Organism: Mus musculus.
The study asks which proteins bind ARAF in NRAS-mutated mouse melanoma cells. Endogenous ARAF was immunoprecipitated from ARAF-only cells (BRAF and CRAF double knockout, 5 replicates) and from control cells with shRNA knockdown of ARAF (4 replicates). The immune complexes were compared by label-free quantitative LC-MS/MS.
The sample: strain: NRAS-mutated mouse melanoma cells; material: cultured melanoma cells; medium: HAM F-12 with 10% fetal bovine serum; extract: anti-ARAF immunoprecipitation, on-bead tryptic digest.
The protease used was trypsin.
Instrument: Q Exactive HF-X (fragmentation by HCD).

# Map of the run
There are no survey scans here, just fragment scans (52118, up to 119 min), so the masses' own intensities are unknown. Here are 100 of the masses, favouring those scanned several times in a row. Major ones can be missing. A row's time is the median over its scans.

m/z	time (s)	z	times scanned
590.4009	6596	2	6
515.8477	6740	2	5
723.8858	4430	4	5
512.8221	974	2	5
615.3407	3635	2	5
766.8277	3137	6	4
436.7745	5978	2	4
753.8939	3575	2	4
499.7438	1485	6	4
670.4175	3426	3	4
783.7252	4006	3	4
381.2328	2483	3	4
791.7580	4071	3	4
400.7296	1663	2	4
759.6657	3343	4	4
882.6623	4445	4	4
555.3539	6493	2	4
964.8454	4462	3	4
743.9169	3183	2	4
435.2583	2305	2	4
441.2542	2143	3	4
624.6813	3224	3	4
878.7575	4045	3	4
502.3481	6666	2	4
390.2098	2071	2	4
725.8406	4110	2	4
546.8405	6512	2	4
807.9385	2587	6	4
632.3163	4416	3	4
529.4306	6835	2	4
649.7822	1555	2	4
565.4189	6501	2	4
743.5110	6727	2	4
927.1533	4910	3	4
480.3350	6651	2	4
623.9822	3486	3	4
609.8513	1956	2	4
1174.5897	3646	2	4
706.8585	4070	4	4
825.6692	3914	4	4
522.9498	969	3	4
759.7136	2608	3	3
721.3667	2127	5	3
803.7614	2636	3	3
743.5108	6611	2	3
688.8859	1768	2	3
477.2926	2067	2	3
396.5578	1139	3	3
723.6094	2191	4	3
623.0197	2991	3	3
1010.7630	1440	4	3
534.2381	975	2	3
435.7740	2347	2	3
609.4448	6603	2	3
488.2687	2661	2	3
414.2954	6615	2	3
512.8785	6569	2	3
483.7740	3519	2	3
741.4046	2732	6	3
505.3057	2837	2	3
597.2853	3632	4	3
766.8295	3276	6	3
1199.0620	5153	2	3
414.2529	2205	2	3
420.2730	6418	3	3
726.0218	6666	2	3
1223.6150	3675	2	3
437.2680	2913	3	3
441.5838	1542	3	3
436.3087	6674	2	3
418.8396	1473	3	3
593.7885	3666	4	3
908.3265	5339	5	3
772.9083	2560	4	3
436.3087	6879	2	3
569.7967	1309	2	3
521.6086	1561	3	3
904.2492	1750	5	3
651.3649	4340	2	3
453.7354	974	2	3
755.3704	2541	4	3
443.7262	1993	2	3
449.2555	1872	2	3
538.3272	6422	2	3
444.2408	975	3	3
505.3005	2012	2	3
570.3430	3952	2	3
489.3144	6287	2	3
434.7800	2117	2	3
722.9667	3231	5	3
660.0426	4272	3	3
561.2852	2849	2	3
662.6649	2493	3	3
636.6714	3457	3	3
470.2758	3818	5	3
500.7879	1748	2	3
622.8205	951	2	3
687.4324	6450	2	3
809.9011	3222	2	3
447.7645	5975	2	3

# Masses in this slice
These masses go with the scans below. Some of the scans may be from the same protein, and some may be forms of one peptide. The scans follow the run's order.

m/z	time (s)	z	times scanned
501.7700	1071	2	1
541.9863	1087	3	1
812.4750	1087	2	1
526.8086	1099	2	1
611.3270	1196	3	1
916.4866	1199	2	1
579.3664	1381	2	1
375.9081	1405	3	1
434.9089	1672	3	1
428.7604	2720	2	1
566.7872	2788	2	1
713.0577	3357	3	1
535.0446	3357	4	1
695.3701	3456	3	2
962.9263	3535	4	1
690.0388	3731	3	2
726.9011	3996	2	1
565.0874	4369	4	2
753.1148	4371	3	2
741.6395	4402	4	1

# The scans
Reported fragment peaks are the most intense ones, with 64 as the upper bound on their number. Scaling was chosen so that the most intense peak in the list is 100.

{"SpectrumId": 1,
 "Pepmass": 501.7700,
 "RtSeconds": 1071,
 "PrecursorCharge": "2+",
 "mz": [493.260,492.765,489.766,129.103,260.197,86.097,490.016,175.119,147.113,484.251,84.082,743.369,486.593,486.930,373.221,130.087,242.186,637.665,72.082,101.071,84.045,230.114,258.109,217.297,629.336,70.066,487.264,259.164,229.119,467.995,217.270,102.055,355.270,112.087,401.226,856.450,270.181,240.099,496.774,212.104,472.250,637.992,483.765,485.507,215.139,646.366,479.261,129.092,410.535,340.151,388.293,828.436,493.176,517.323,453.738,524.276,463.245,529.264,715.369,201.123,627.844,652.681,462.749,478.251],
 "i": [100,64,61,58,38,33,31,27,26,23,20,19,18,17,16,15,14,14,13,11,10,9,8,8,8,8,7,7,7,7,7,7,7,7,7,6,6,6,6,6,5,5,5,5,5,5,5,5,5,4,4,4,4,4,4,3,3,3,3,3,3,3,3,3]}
Rank 1: QEVEVSRR
Probability: 95%
Source protein: Ubiquitin carboxyl-terminal hydrolase 10 (Usp10, P52479)
Interpreted peaks:
  175.119 y1
  517.323 y4
  259.164 y4++
  646.366 y5
  373.221 y6++
  258.109 b2
  828.436 b7
  401.226 y3-NH3
  629.336 y5-NH3
  240.099 b2-H2O
  340.151 b3-NH3
  101.071 a1
  230.114 a2
  492.765 precursor-H2O++
  493.260 precursor-NH3++
  72.082 immonium V
  84.045 immonium E-H2O
  102.055 immonium E
  112.087 immonium R-NH3

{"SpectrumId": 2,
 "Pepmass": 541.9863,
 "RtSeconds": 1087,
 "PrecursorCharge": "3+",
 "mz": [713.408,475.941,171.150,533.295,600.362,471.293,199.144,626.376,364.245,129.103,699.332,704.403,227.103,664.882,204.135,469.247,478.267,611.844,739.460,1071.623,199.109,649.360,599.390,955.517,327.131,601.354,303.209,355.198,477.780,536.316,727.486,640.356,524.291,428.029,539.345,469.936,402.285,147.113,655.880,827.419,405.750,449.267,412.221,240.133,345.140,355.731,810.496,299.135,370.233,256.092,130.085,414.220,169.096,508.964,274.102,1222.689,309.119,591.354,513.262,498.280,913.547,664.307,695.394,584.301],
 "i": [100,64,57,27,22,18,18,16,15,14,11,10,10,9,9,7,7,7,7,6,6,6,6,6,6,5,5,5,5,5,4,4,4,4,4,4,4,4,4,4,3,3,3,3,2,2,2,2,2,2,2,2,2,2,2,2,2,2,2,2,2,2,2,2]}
Rank 1: VVPEKGTADKKPAVGK
Probability: 99%
Source protein: Large ribosomal subunit protein uL4 (Rpl4, Q9D8E6)
Interpreted peaks:
  147.113 y1
  204.135 y2
  471.293 y5
  599.390 y6
  727.486 y7
  364.245 y7++
  913.547 y9
  1071.623 y11
  536.316 y11++
  600.362 y12++
  664.882 y13++
  713.408 y14++
  475.941 y14+++
  508.964 y15+++
  199.144 b2
  129.103 y1-H2O
  130.085 y1-NH3
  355.731 y7-NH3++
  591.354 y12-H2O++
  655.880 y13-H2O++
  704.403 y14-H2O++
  171.150 a2
  169.096 int(PA)
  199.109 int(PE-CO)
  227.103 int(PE)
  345.140 int(GTAD)
  355.198 int(PEK)
  412.221 int(PEKG)
  584.301 int(PEKGTA)

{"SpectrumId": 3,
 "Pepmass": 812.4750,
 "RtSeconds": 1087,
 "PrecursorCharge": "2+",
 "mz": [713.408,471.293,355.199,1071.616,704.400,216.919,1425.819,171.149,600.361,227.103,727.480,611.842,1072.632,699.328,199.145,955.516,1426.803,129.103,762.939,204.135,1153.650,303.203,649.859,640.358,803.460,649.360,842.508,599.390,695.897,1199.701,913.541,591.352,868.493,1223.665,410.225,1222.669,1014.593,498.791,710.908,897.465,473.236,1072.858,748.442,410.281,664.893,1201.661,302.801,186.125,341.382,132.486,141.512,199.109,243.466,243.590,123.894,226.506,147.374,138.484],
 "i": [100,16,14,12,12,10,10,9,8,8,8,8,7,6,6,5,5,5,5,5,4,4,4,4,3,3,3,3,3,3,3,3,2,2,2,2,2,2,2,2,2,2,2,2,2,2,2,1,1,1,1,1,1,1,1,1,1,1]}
The same neutral mass as scan 2, in a different charge state and at about the same time. The peaks in common include that scan's y5, y6, y7, y9, y11, y12++, y13++ and y14++.
Rank 1: VVPEKGTADKKPAVGK
Probability: 99%
Source protein: Large ribosomal subunit protein uL4 (Rpl4, Q9D8E6)
Interpreted peaks:
  204.135 y2
  303.203 y3
  471.293 y5
  599.390 y6
  727.480 y7
  842.508 y8
  913.541 y9
  1014.593 y10
  1071.616 y11
  1199.701 y12
  600.361 y12++
  664.893 y13++
  1425.819 y14
  713.408 y14++
  762.939 y15++
  199.145 b2
  897.465 b9
  1153.650 b11
  710.908 b14++
  129.103 y1-H2O
  186.125 y2-H2O
  498.791 y10-H2O++
  591.352 y12-H2O++
  704.400 y14-H2O++
  171.149 a2
  803.460 precursor-H2O++
  199.109 int(PE-CO)
  227.103 int(PE)
  355.199 int(PEK)

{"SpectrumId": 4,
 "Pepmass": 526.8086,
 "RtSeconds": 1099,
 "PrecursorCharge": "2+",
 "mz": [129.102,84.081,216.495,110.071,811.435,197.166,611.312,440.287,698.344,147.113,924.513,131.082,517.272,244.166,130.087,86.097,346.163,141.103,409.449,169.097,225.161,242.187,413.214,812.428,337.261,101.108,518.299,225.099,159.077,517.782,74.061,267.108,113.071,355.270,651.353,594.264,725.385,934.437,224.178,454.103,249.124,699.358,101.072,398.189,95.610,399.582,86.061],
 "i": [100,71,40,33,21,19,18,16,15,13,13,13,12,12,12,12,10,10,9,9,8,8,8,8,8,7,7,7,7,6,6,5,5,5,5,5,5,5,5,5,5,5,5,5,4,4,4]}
Rank 1: KLLSPTHEK
Probability: 99%
Source protein: Ubiquitin carboxyl-terminal hydrolase 10 (Usp10, P52479)
Interpreted peaks:
  147.113 y1
  413.214 y3
  611.312 y5
  698.344 y6
  811.435 y7
  924.513 y8
  242.187 b2
  355.270 b3
  129.102 y1-H2O
  130.087 y1-NH3
  249.124 y4-NH3++
  224.178 b2-H2O
  225.161 b2-NH3
  337.261 b3-H2O
  101.108 a1
  518.299 precursor-NH3++
  74.061 immonium T
  84.081 immonium K-NH3
  86.097 immonium L/I
  110.071 immonium H

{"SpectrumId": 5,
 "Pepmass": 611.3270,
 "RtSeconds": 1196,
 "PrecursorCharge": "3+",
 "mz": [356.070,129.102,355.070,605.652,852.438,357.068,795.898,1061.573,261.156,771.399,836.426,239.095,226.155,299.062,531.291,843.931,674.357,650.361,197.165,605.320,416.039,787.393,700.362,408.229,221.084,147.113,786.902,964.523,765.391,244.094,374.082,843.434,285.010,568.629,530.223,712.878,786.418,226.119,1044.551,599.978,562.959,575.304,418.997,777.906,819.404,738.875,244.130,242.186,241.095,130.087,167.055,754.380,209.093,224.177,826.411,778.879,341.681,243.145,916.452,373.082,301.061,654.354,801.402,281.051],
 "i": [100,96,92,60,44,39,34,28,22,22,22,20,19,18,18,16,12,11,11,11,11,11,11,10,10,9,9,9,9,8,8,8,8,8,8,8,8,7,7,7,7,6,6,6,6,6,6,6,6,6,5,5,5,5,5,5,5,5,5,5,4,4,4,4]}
Rank 1: KPTASSSRQDKEAWIK
Probability: 90%
Source protein: Arf-GAP with coiled-coil, ANK repeat and PH domain-containing protein (Acap3, Q6NXL5)
Interpreted peaks:
  147.113 y1
  674.357 y11++
  852.438 y15++
  568.629 y15+++
  226.155 b2
  843.434 b15++
  129.102 y1-H2O
  130.087 y1-NH3
  242.186 y2-H2O
  843.931 y15-NH3++
  605.320 precursor-H2O+++
  605.652 precursor-NH3+++

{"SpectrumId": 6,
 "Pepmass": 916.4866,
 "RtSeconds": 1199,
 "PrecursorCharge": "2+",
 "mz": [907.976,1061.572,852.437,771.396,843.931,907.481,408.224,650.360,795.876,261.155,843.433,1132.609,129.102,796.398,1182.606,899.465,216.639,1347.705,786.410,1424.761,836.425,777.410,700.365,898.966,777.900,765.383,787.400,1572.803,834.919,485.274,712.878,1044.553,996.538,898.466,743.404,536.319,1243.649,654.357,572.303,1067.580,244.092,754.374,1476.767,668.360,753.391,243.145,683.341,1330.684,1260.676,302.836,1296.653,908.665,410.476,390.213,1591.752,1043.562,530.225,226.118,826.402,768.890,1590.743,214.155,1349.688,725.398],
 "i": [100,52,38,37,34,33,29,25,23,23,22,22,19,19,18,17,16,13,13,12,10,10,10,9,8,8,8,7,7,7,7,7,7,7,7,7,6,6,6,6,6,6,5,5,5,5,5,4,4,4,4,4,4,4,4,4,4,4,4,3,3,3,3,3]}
Rank 1: KPTASSSRQDKEAWIK
Probability: 90%
Source protein: Arf-GAP with coiled-coil, ANK repeat and PH domain-containing protein (Acap3, Q6NXL5)
Interpreted peaks:
  1260.676 y10
  1347.705 y11
  753.391 y13++
  852.437 y15++
  485.274 b5
  572.303 b6
  408.224 b8++
  1572.803 b14
  843.433 b15++
  129.102 y1-H2O
  1243.649 y10-NH3
  1330.684 y11-NH3
  843.931 y15-NH3++
  777.900 b14-H2O++
  834.919 b15-NH3++
  907.481 precursor-H2O++
  907.976 precursor-NH3++

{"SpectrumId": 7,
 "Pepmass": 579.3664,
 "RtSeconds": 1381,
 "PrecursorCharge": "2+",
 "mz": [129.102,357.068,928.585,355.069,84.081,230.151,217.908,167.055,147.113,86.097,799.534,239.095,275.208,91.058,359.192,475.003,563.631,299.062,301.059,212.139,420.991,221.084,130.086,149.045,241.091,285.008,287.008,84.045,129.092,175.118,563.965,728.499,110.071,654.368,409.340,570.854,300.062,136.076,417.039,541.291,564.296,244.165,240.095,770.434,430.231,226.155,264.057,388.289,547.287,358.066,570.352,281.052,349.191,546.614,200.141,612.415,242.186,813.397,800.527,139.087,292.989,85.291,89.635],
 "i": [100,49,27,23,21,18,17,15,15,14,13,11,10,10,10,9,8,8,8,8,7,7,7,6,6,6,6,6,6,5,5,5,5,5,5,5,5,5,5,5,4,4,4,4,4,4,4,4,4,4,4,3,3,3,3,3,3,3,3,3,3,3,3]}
Rank 1: TKEAVQLLKK
Probability: 99%
Source protein: Large ribosomal subunit protein uL4 (Rpl4, Q9D8E6)
Interpreted peaks:
  147.113 y1
  275.208 y2
  388.289 y3
  728.499 y6
  799.534 y7
  928.585 y8
  230.151 b2
  359.192 b3
  430.231 b4
  770.434 b7
  129.102 y1-H2O
  130.086 y1-NH3
  612.415 y5-NH3
  212.139 b2-H2O
  570.352 precursor-H2O++
  570.854 precursor-NH3++
  84.045 immonium E-H2O
  84.081 immonium K-NH3
  86.097 immonium L/I

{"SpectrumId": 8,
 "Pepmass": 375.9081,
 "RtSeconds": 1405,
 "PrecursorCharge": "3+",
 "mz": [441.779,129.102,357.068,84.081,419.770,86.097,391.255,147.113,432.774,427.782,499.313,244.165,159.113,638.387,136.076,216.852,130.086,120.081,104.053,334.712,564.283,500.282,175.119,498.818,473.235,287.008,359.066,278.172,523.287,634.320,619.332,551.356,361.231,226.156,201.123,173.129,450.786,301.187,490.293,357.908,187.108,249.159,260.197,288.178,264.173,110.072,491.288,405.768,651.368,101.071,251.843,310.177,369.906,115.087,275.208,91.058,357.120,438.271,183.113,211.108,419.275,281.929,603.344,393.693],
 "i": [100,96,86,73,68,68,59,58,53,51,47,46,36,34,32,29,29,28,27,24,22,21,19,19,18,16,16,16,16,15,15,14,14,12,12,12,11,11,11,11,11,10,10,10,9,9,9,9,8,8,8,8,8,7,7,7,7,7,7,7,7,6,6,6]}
Rank 1: LRRELITPK
Probability: 98%
Source protein: Developmentally-regulated GTP-binding protein 1 (Drg1, P32233)
Interpreted peaks:
  147.113 y1
  244.165 y2
  278.172 b4++
  334.712 b5++
  391.255 b6++
  441.779 b7++
  129.102 y1-H2O
  130.086 y1-NH3
  226.156 y2-H2O
  432.774 b7-H2O++
  369.906 precursor-H2O+++
  84.081 immonium K-NH3
  86.097 immonium L/I

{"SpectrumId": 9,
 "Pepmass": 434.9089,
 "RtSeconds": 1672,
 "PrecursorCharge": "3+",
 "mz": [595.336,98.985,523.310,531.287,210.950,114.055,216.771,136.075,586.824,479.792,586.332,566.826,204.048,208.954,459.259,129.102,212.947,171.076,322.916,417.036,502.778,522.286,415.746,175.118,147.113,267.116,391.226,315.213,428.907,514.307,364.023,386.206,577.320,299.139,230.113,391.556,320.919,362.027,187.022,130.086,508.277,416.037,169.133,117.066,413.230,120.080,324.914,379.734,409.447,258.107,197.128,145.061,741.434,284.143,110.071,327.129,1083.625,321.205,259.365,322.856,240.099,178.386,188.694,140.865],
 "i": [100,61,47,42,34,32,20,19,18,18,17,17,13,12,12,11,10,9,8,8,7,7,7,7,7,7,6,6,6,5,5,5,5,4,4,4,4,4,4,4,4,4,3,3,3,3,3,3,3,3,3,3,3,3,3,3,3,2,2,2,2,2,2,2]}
Rank 1: [+42.0106]-AGSSSLEAVRRK
Probability: 99%
Source protein: Tropomyosin 1, alpha (Tpm1, E9Q455)
Interpreted peaks:
  147.113 y1
  315.213 y5++
  379.734 y6++
  479.792 y8++
  523.310 y9++
  566.826 y10++
  595.336 y11++
  114.055 b1
  171.076 b2
  258.107 b3
  129.102 y1-H2O
  130.086 y1-NH3
  741.434 y6-NH3
  514.307 y9-H2O++
  586.332 y11-H2O++
  586.824 y11-NH3++
  240.099 b3-H2O
  327.129 b4-H2O
  230.113 a3
  428.907 precursor-H2O+++
  117.066 int(GS-CO)
  145.061 int(GS)

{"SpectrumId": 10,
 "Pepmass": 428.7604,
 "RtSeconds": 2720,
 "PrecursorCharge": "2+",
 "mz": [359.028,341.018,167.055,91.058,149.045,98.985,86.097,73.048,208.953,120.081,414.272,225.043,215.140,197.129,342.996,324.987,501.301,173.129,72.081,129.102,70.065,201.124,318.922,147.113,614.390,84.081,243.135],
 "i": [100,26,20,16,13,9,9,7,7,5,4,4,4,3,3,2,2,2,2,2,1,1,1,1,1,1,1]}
Rank 1: ELLSPGIK
Probability: 90%
Source protein: Ubiquitin carboxyl-terminal hydrolase 10 (Usp10, P52479)
Interpreted peaks:
  147.113 y1
  414.272 y4
  501.301 y5
  614.390 y6
  243.135 b2
  129.102 y1-H2O
  215.140 a2
  70.065 immonium P
  84.081 immonium K-NH3
  86.097 immonium L/I

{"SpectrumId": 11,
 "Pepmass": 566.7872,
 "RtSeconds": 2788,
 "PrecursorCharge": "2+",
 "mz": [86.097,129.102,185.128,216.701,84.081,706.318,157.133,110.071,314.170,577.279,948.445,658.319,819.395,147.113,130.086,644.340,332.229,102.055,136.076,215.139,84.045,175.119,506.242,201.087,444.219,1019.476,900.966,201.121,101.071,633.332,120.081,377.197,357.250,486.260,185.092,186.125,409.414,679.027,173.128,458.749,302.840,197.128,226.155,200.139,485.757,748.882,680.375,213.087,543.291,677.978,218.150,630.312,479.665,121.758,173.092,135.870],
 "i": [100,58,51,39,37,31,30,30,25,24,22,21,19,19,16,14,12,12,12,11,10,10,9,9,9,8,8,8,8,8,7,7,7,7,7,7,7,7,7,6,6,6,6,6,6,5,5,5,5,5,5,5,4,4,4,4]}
Rank 1: IAEIEAEMAR
Probability: 99%
Source protein: Developmentally-regulated GTP-binding protein 1 (Drg1, P32233)
Interpreted peaks:
  175.119 y1
  377.197 y3
  506.242 y4
  577.279 y5
  706.318 y6
  819.395 y7
  948.445 y8
  1019.476 y9
  185.128 b2
  314.170 b3
  157.133 a2
  173.092 int(AE-CO)
  201.087 int(AE)
  84.045 immonium E-H2O
  86.097 immonium L/I
  102.055 immonium E

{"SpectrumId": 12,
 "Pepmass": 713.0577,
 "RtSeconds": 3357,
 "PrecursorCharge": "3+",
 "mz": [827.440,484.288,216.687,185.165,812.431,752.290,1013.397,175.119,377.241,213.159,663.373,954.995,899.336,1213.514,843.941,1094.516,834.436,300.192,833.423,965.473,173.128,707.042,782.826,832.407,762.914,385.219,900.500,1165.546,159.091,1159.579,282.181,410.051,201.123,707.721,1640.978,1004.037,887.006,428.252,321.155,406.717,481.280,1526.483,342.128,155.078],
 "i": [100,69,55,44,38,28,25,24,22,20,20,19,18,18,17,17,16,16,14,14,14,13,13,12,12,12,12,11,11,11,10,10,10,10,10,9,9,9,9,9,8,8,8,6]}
Rank 1: IVRDIRPGAAFEPTYIYR
Probability: 90%
Source protein: Ubiquitin carboxyl-terminal hydrolase 10 (Usp10, P52479)
Interpreted peaks:
  175.119 y1
  812.431 y6
  406.717 y6++
  1159.579 y9
  827.440 y14++
  213.159 b2
  484.288 b4
  377.241 b6++
  663.373 b12++
  900.500 b16++
  321.155 y2-NH3
  1004.037 y17-NH3++
  481.280 b9-NH3++
  185.165 a2
  385.219 int(RDI)

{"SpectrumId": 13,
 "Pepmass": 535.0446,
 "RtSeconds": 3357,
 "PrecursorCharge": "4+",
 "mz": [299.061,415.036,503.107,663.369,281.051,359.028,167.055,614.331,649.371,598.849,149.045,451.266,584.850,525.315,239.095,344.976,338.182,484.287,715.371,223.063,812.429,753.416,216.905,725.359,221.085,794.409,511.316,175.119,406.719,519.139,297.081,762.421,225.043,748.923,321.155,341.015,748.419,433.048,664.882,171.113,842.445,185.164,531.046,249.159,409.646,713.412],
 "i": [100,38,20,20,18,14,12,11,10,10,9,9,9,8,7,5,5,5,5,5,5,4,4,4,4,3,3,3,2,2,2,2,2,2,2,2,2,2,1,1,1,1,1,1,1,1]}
The same neutral mass as scan 12, in a different charge state and at about the same time. The peaks in common include that scan's b4, b12++, y1, y6 and y6++.
Rank 1: IVRDIRPGAAFEPTYIYR
Probability: 99%
Source protein: Ubiquitin carboxyl-terminal hydrolase 10 (Usp10, P52479)
Interpreted peaks:
  175.119 y1
  338.182 y2
  451.266 y3
  614.331 y4
  715.371 y5
  812.429 y6
  406.719 y6++
  484.287 b4
  525.315 b10++
  598.849 b11++
  663.369 b12++
  762.421 b14++
  321.155 y2-NH3
  753.416 b14-H2O++
  185.164 a2

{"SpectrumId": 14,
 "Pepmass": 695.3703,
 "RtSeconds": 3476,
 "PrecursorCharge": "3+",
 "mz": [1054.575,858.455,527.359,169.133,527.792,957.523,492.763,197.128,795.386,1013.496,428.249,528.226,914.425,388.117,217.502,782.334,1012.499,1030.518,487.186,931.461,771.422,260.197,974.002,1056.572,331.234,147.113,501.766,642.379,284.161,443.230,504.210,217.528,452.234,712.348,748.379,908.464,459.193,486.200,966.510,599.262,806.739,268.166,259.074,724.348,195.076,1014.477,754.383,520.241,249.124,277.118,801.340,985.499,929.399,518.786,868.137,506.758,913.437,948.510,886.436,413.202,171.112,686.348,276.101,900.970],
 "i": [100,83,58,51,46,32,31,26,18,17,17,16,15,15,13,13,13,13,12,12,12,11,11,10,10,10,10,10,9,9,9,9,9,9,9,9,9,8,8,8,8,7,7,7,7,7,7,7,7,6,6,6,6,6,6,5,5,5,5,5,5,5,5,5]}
Rank 1: QM[+15.9949]EVKEGLVPVSEDPVAIK
Probability: 99%
Source protein: Ubiquitin carboxyl-terminal hydrolase 10 (Usp10, P52479)
Interpreted peaks:
  147.113 y1
  260.197 y2
  331.234 y3
  527.359 y5
  642.379 y6
  771.422 y7
  858.455 y8
  957.523 y9
  1054.575 y10
  527.792 y10++
  276.101 b2
  504.210 b4
  931.461 b8
  1030.518 b9
  518.786 y10-H2O++
  259.074 b2-NH3
  388.117 b3-NH3
  486.200 b4-H2O
  487.186 b4-NH3
  801.340 b7-NH3
  913.437 b8-H2O
  914.425 b8-NH3
  1012.499 b9-H2O
  1013.496 b9-NH3
  506.758 b9-H2O++
  169.133 int(VP-CO)
  171.112 int(GL)
  197.128 int(VP)
  268.166 int(PVA)
  284.161 int(PVS)
  413.202 int(PVSE)
  428.249 int(KEGL)
  528.226 int(PVSED)

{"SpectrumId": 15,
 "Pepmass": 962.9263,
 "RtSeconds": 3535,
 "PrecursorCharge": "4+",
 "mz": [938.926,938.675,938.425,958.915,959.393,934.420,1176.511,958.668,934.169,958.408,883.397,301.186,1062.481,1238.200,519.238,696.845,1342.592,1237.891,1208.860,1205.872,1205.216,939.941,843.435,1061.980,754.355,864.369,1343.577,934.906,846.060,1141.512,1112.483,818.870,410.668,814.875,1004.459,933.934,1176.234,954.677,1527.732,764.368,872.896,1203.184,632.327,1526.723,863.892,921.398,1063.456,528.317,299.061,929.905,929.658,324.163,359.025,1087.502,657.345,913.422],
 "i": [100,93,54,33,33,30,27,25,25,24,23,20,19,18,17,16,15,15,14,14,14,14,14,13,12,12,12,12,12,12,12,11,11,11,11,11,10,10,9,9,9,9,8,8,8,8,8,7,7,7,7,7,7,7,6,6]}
Rank 1: HSVSNGPRSDLIEDEELEDTGKGS[+79.9663]EDEWEQVGPK
Probability: 90%
Source protein: Ubiquitin carboxyl-terminal hydrolase 10 (Usp10, P52479)
Interpreted peaks:
  301.186 y3
  528.317 y5
  657.345 y6
  843.435 y7
  1087.502 y9
  1208.860 y32+++
  1237.891 y33+++
  324.163 b3
  519.238 b10++
  632.327 b12++
  696.845 b13++
  754.355 b14++
  818.870 b15++
  883.397 b16++
  939.941 b17++
  1004.459 b18++
  1061.980 b19++
  1112.483 b20++
  1342.592 y12-H3PO4
  764.368 y14-H3PO4++
  814.875 y15-H3PO4++
  938.425 precursor-H3PO4++++
  958.408 precursor-H2O++++
  958.668 precursor-NH3++++
  938.675 precursor-H3PO4++++ isotope
  938.926 precursor-H3PO4++++ 2nd isotope
  958.915 precursor-NH3++++ isotope
  1062.481 b19++ isotope

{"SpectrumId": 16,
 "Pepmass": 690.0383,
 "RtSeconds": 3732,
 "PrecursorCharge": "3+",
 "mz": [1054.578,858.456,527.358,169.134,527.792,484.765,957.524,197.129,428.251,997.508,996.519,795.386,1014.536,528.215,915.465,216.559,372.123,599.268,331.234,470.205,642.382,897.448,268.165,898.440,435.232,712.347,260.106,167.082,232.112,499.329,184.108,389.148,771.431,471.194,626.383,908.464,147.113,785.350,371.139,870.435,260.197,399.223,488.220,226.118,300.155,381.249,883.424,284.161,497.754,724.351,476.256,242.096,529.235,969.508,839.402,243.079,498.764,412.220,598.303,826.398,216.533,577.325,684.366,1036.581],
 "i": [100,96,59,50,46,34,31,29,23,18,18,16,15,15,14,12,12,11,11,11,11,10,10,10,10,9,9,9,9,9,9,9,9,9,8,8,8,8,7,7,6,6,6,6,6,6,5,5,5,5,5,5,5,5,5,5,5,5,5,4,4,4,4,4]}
Relative to scan 14, this peptide measures about 16.00 Da lighter. The peaks in common include that scan's y3, y5, y6, y7, y8, y9, y10 and y10++. Shifted by that mass: that scan's b2 to 260.106, b4 to 488.220, b8 to 915.465, b9 to 1014.536.
Rank 1: QMEVKEGLVPVSEDPVAIK
Probability: 99%
Source protein: Ubiquitin carboxyl-terminal hydrolase 10 (Usp10, P52479)
Interpreted peaks:
  147.113 y1
  260.197 y2
  331.234 y3
  527.358 y5
  642.382 y6
  771.431 y7
  858.456 y8
  957.524 y9
  1054.578 y10
  527.792 y10++
  577.325 y11++
  260.106 b2
  389.148 b3
  488.220 b4
  915.465 b8
  1014.536 b9
  242.096 b2-H2O
  243.079 b2-NH3
  371.139 b3-H2O
  372.123 b3-NH3
  470.205 b4-H2O
  471.194 b4-NH3
  598.303 b5-H2O
  785.350 b7-NH3
  897.448 b8-H2O
  898.440 b8-NH3
  996.519 b9-H2O
  997.508 b9-NH3
  498.764 b9-H2O++
  232.112 a2
  684.366 precursor-NH3+++
  169.134 int(VP-CO)
  197.129 int(VP)
  268.165 int(PVA)
  284.161 int(PVS)
  300.155 int(EGL)
  381.249 int(PVAI)
  399.223 int(EGLV)
  428.251 int(KEGL)

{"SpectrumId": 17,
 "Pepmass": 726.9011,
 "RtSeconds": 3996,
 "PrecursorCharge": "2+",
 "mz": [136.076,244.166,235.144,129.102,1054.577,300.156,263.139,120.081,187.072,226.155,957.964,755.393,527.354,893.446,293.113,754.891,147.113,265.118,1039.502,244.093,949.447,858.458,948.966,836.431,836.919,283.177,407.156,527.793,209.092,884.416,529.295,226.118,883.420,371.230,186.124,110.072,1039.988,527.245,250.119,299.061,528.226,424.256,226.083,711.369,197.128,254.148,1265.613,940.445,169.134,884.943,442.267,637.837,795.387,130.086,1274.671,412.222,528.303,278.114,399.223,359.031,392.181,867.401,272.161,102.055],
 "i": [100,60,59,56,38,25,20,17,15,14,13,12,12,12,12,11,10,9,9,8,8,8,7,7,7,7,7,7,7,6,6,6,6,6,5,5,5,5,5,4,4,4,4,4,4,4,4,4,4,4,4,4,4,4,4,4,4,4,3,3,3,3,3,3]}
Relative to scan 16, the neutral mass is about 615.31 Da lighter. Recurring here: scan 16's y1, y5, y8, y10 and y10++. Shifted by that mass: scan 16's b8 to 300.156 (b3 here), b9 to 399.223 (b4 here).
Rank 1: EGLVPVSEDPVAIK
Probability: 90%
Source protein: Ubiquitin carboxyl-terminal hydrolase 10 (Usp10, P52479)
Interpreted peaks:
  147.113 y1
  527.354 y5
  858.458 y8
  1054.577 y10
  527.793 y10++
  187.072 b2
  300.156 b3
  399.223 b4
  129.102 y1-H2O
  130.086 y1-NH3
  102.055 a1
  272.161 a3
  371.230 a4
Looks chimeric with: VYENYSFEELRFASPTPK (3+, m/z 726.36): y2 244.166, b2 263.139, b3 392.181, y4 442.267, y5 529.295, y11 1274.671

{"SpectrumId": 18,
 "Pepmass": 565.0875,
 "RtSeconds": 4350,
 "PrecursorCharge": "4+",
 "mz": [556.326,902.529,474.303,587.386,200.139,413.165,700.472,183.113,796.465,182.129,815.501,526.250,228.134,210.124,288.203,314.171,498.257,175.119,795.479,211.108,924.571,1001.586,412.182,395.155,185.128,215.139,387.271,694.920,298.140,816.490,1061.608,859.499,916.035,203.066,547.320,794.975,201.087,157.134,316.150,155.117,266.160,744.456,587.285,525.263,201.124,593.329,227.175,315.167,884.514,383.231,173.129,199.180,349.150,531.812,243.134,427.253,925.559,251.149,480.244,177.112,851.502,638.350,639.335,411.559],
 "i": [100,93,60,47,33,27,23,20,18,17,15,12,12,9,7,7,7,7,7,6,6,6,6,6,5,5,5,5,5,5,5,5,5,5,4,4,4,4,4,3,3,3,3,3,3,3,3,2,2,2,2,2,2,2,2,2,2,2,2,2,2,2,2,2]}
Rank 1: IAELLETVTLIHKPVSLQPR
Probability: 90%
Source protein: Ubiquitin carboxyl-terminal hydrolase 10 (Usp10, P52479)
Interpreted peaks:
  175.119 y1
  796.465 y7
  924.571 y8
  1061.608 y9
  694.920 y12++
  744.456 y13++
  794.975 y14++
  859.499 y15++
  916.035 y16++
  185.128 b2
  314.171 b3
  427.253 b4
  157.134 a2
  795.479 y14++ isotope
Looks chimeric with: QVSDLISVLR (2+, m/z 565.33): b2 228.134, y2 288.203, b3 315.167, y3 387.271, y4 474.303, y5 587.386, y6 700.472, y7 815.501, y8 902.529

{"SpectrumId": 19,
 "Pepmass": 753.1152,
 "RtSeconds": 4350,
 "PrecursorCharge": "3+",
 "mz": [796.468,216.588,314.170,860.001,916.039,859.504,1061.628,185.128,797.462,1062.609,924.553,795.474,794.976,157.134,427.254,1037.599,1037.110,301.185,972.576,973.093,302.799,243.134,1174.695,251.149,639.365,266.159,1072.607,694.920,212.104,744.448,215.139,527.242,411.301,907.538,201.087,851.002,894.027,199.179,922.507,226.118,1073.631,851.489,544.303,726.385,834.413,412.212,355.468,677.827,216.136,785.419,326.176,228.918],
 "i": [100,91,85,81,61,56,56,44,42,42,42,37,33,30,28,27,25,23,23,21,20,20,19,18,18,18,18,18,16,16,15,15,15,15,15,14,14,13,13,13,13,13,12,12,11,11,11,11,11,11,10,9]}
Same neutral mass as scan 18, at another charge and at about the same time. The peaks in common include that scan's y7, y8, y9, y12++, y13++, y14++, y15++ and y16++.
Rank 1: IAELLETVTLIHKPVSLQPR
Probability: 99%
Source protein: Ubiquitin carboxyl-terminal hydrolase 10 (Usp10, P52479)
Interpreted peaks:
  796.468 y7
  924.553 y8
  1061.628 y9
  1174.695 y10
  694.920 y12++
  744.448 y13++
  794.976 y14++
  859.504 y15++
  916.039 y16++
  972.576 y17++
  1037.110 y18++
  1072.607 y19++
  185.128 b2
  314.170 b3
  427.254 b4
  907.538 y8-NH3
  851.002 y15-NH3++
  851.489 b8-H2O
  157.134 a2
  201.087 int(AE)
  215.139 int(TL)
  226.118 int(QP)
  243.134 int(EL)
  251.149 int(IH)
  266.159 int(HK)
  795.474 y14++ isotope
  860.001 y15++ isotope

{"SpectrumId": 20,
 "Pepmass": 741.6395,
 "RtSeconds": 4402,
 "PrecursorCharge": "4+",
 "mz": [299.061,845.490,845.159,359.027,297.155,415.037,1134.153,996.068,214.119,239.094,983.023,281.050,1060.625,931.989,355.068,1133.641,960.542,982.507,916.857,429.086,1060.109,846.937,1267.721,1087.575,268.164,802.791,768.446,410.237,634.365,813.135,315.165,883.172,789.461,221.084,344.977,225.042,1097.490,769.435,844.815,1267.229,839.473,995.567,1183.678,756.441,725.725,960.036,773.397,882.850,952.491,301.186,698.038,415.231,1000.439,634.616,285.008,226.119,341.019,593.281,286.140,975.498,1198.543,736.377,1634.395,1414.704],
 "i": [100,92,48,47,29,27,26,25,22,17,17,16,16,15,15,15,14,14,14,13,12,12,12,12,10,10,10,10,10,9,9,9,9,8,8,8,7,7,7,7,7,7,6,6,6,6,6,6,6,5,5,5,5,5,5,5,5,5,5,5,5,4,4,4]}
Rank 1: QADFVQTPITGIFGGHIRSVVYQQSSK
Probability: 60%
Source protein: Ubiquitin carboxyl-terminal hydrolase 10 (Usp10, P52479), if the peptide is right
Interpreted peaks:
  773.397 y14++
  846.937 y15++
  931.989 y17++
  982.507 y18++
  1087.575 y20++
  1414.704 y12-NH3
  736.377 y13-NH3++

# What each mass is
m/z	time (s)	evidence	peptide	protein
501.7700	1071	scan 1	QEVEVSRR	Usp10
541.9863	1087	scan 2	VVPEKGTADKKPAVGK	Rpl4
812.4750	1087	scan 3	VVPEKGTADKKPAVGK	Rpl4
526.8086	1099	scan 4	KLLSPTHEK	Usp10
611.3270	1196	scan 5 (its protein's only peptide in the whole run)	KPTASSSRQDKEAWIK	Acap3 (rests on one peptide)
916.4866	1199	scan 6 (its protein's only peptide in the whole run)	KPTASSSRQDKEAWIK	Acap3 (rests on one peptide)
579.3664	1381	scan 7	TKEAVQLLKK	Rpl4
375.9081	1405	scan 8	LRRELITPK	Drg1
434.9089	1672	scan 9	[+42.0106]-AGSSSLEAVRRK	Tpm1
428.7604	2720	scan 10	ELLSPGIK	Usp10
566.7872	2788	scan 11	IAEIEAEMAR	Drg1
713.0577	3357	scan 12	IVRDIRPGAAFEPTYIYR	Usp10
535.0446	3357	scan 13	IVRDIRPGAAFEPTYIYR	Usp10
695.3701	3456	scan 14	QM[+15.9949]EVKEGLVPVSEDPVAIK	Usp10
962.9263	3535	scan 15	HSVSNGPRSDLIEDEELEDTGKGS[+79.9663]EDEWEQVGPK	Usp10
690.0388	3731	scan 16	QMEVKEGLVPVSEDPVAIK	Usp10
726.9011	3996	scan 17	EGLVPVSEDPVAIK	Usp10
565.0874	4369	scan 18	IAELLETVTLIHKPVSLQPR	Usp10
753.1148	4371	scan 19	IAELLETVTLIHKPVSLQPR	Usp10
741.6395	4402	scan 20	QADFVQTPITGIFGGHIRSVVYQQSSK (uncertain)	Usp10, if the peptide is right

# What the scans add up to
- Scans 1, 4, 10, 12, 13, 14, 15, 16, 17, 18 and 19: 8 peptides of Ubiquitin carboxyl-terminal hydrolase 10 (Usp10, P52479). These scans cover residues 371-409, 483-500, 538-580, 659-666 and 709-716 of its 792 residues. Scan 20 may belong here too.
- Scans 2, 3 and 7: 2 peptides of Large ribosomal subunit protein uL4 (Rpl4, Q9D8E6). These scans cover residues 164-173 and 368-383 of its 419 residues.
- Scans 8 and 11: 2 peptides of Developmentally-regulated GTP-binding protein 1 (Drg1, P32233). These scans cover residues 8-17 and 38-46 of its 367 residues.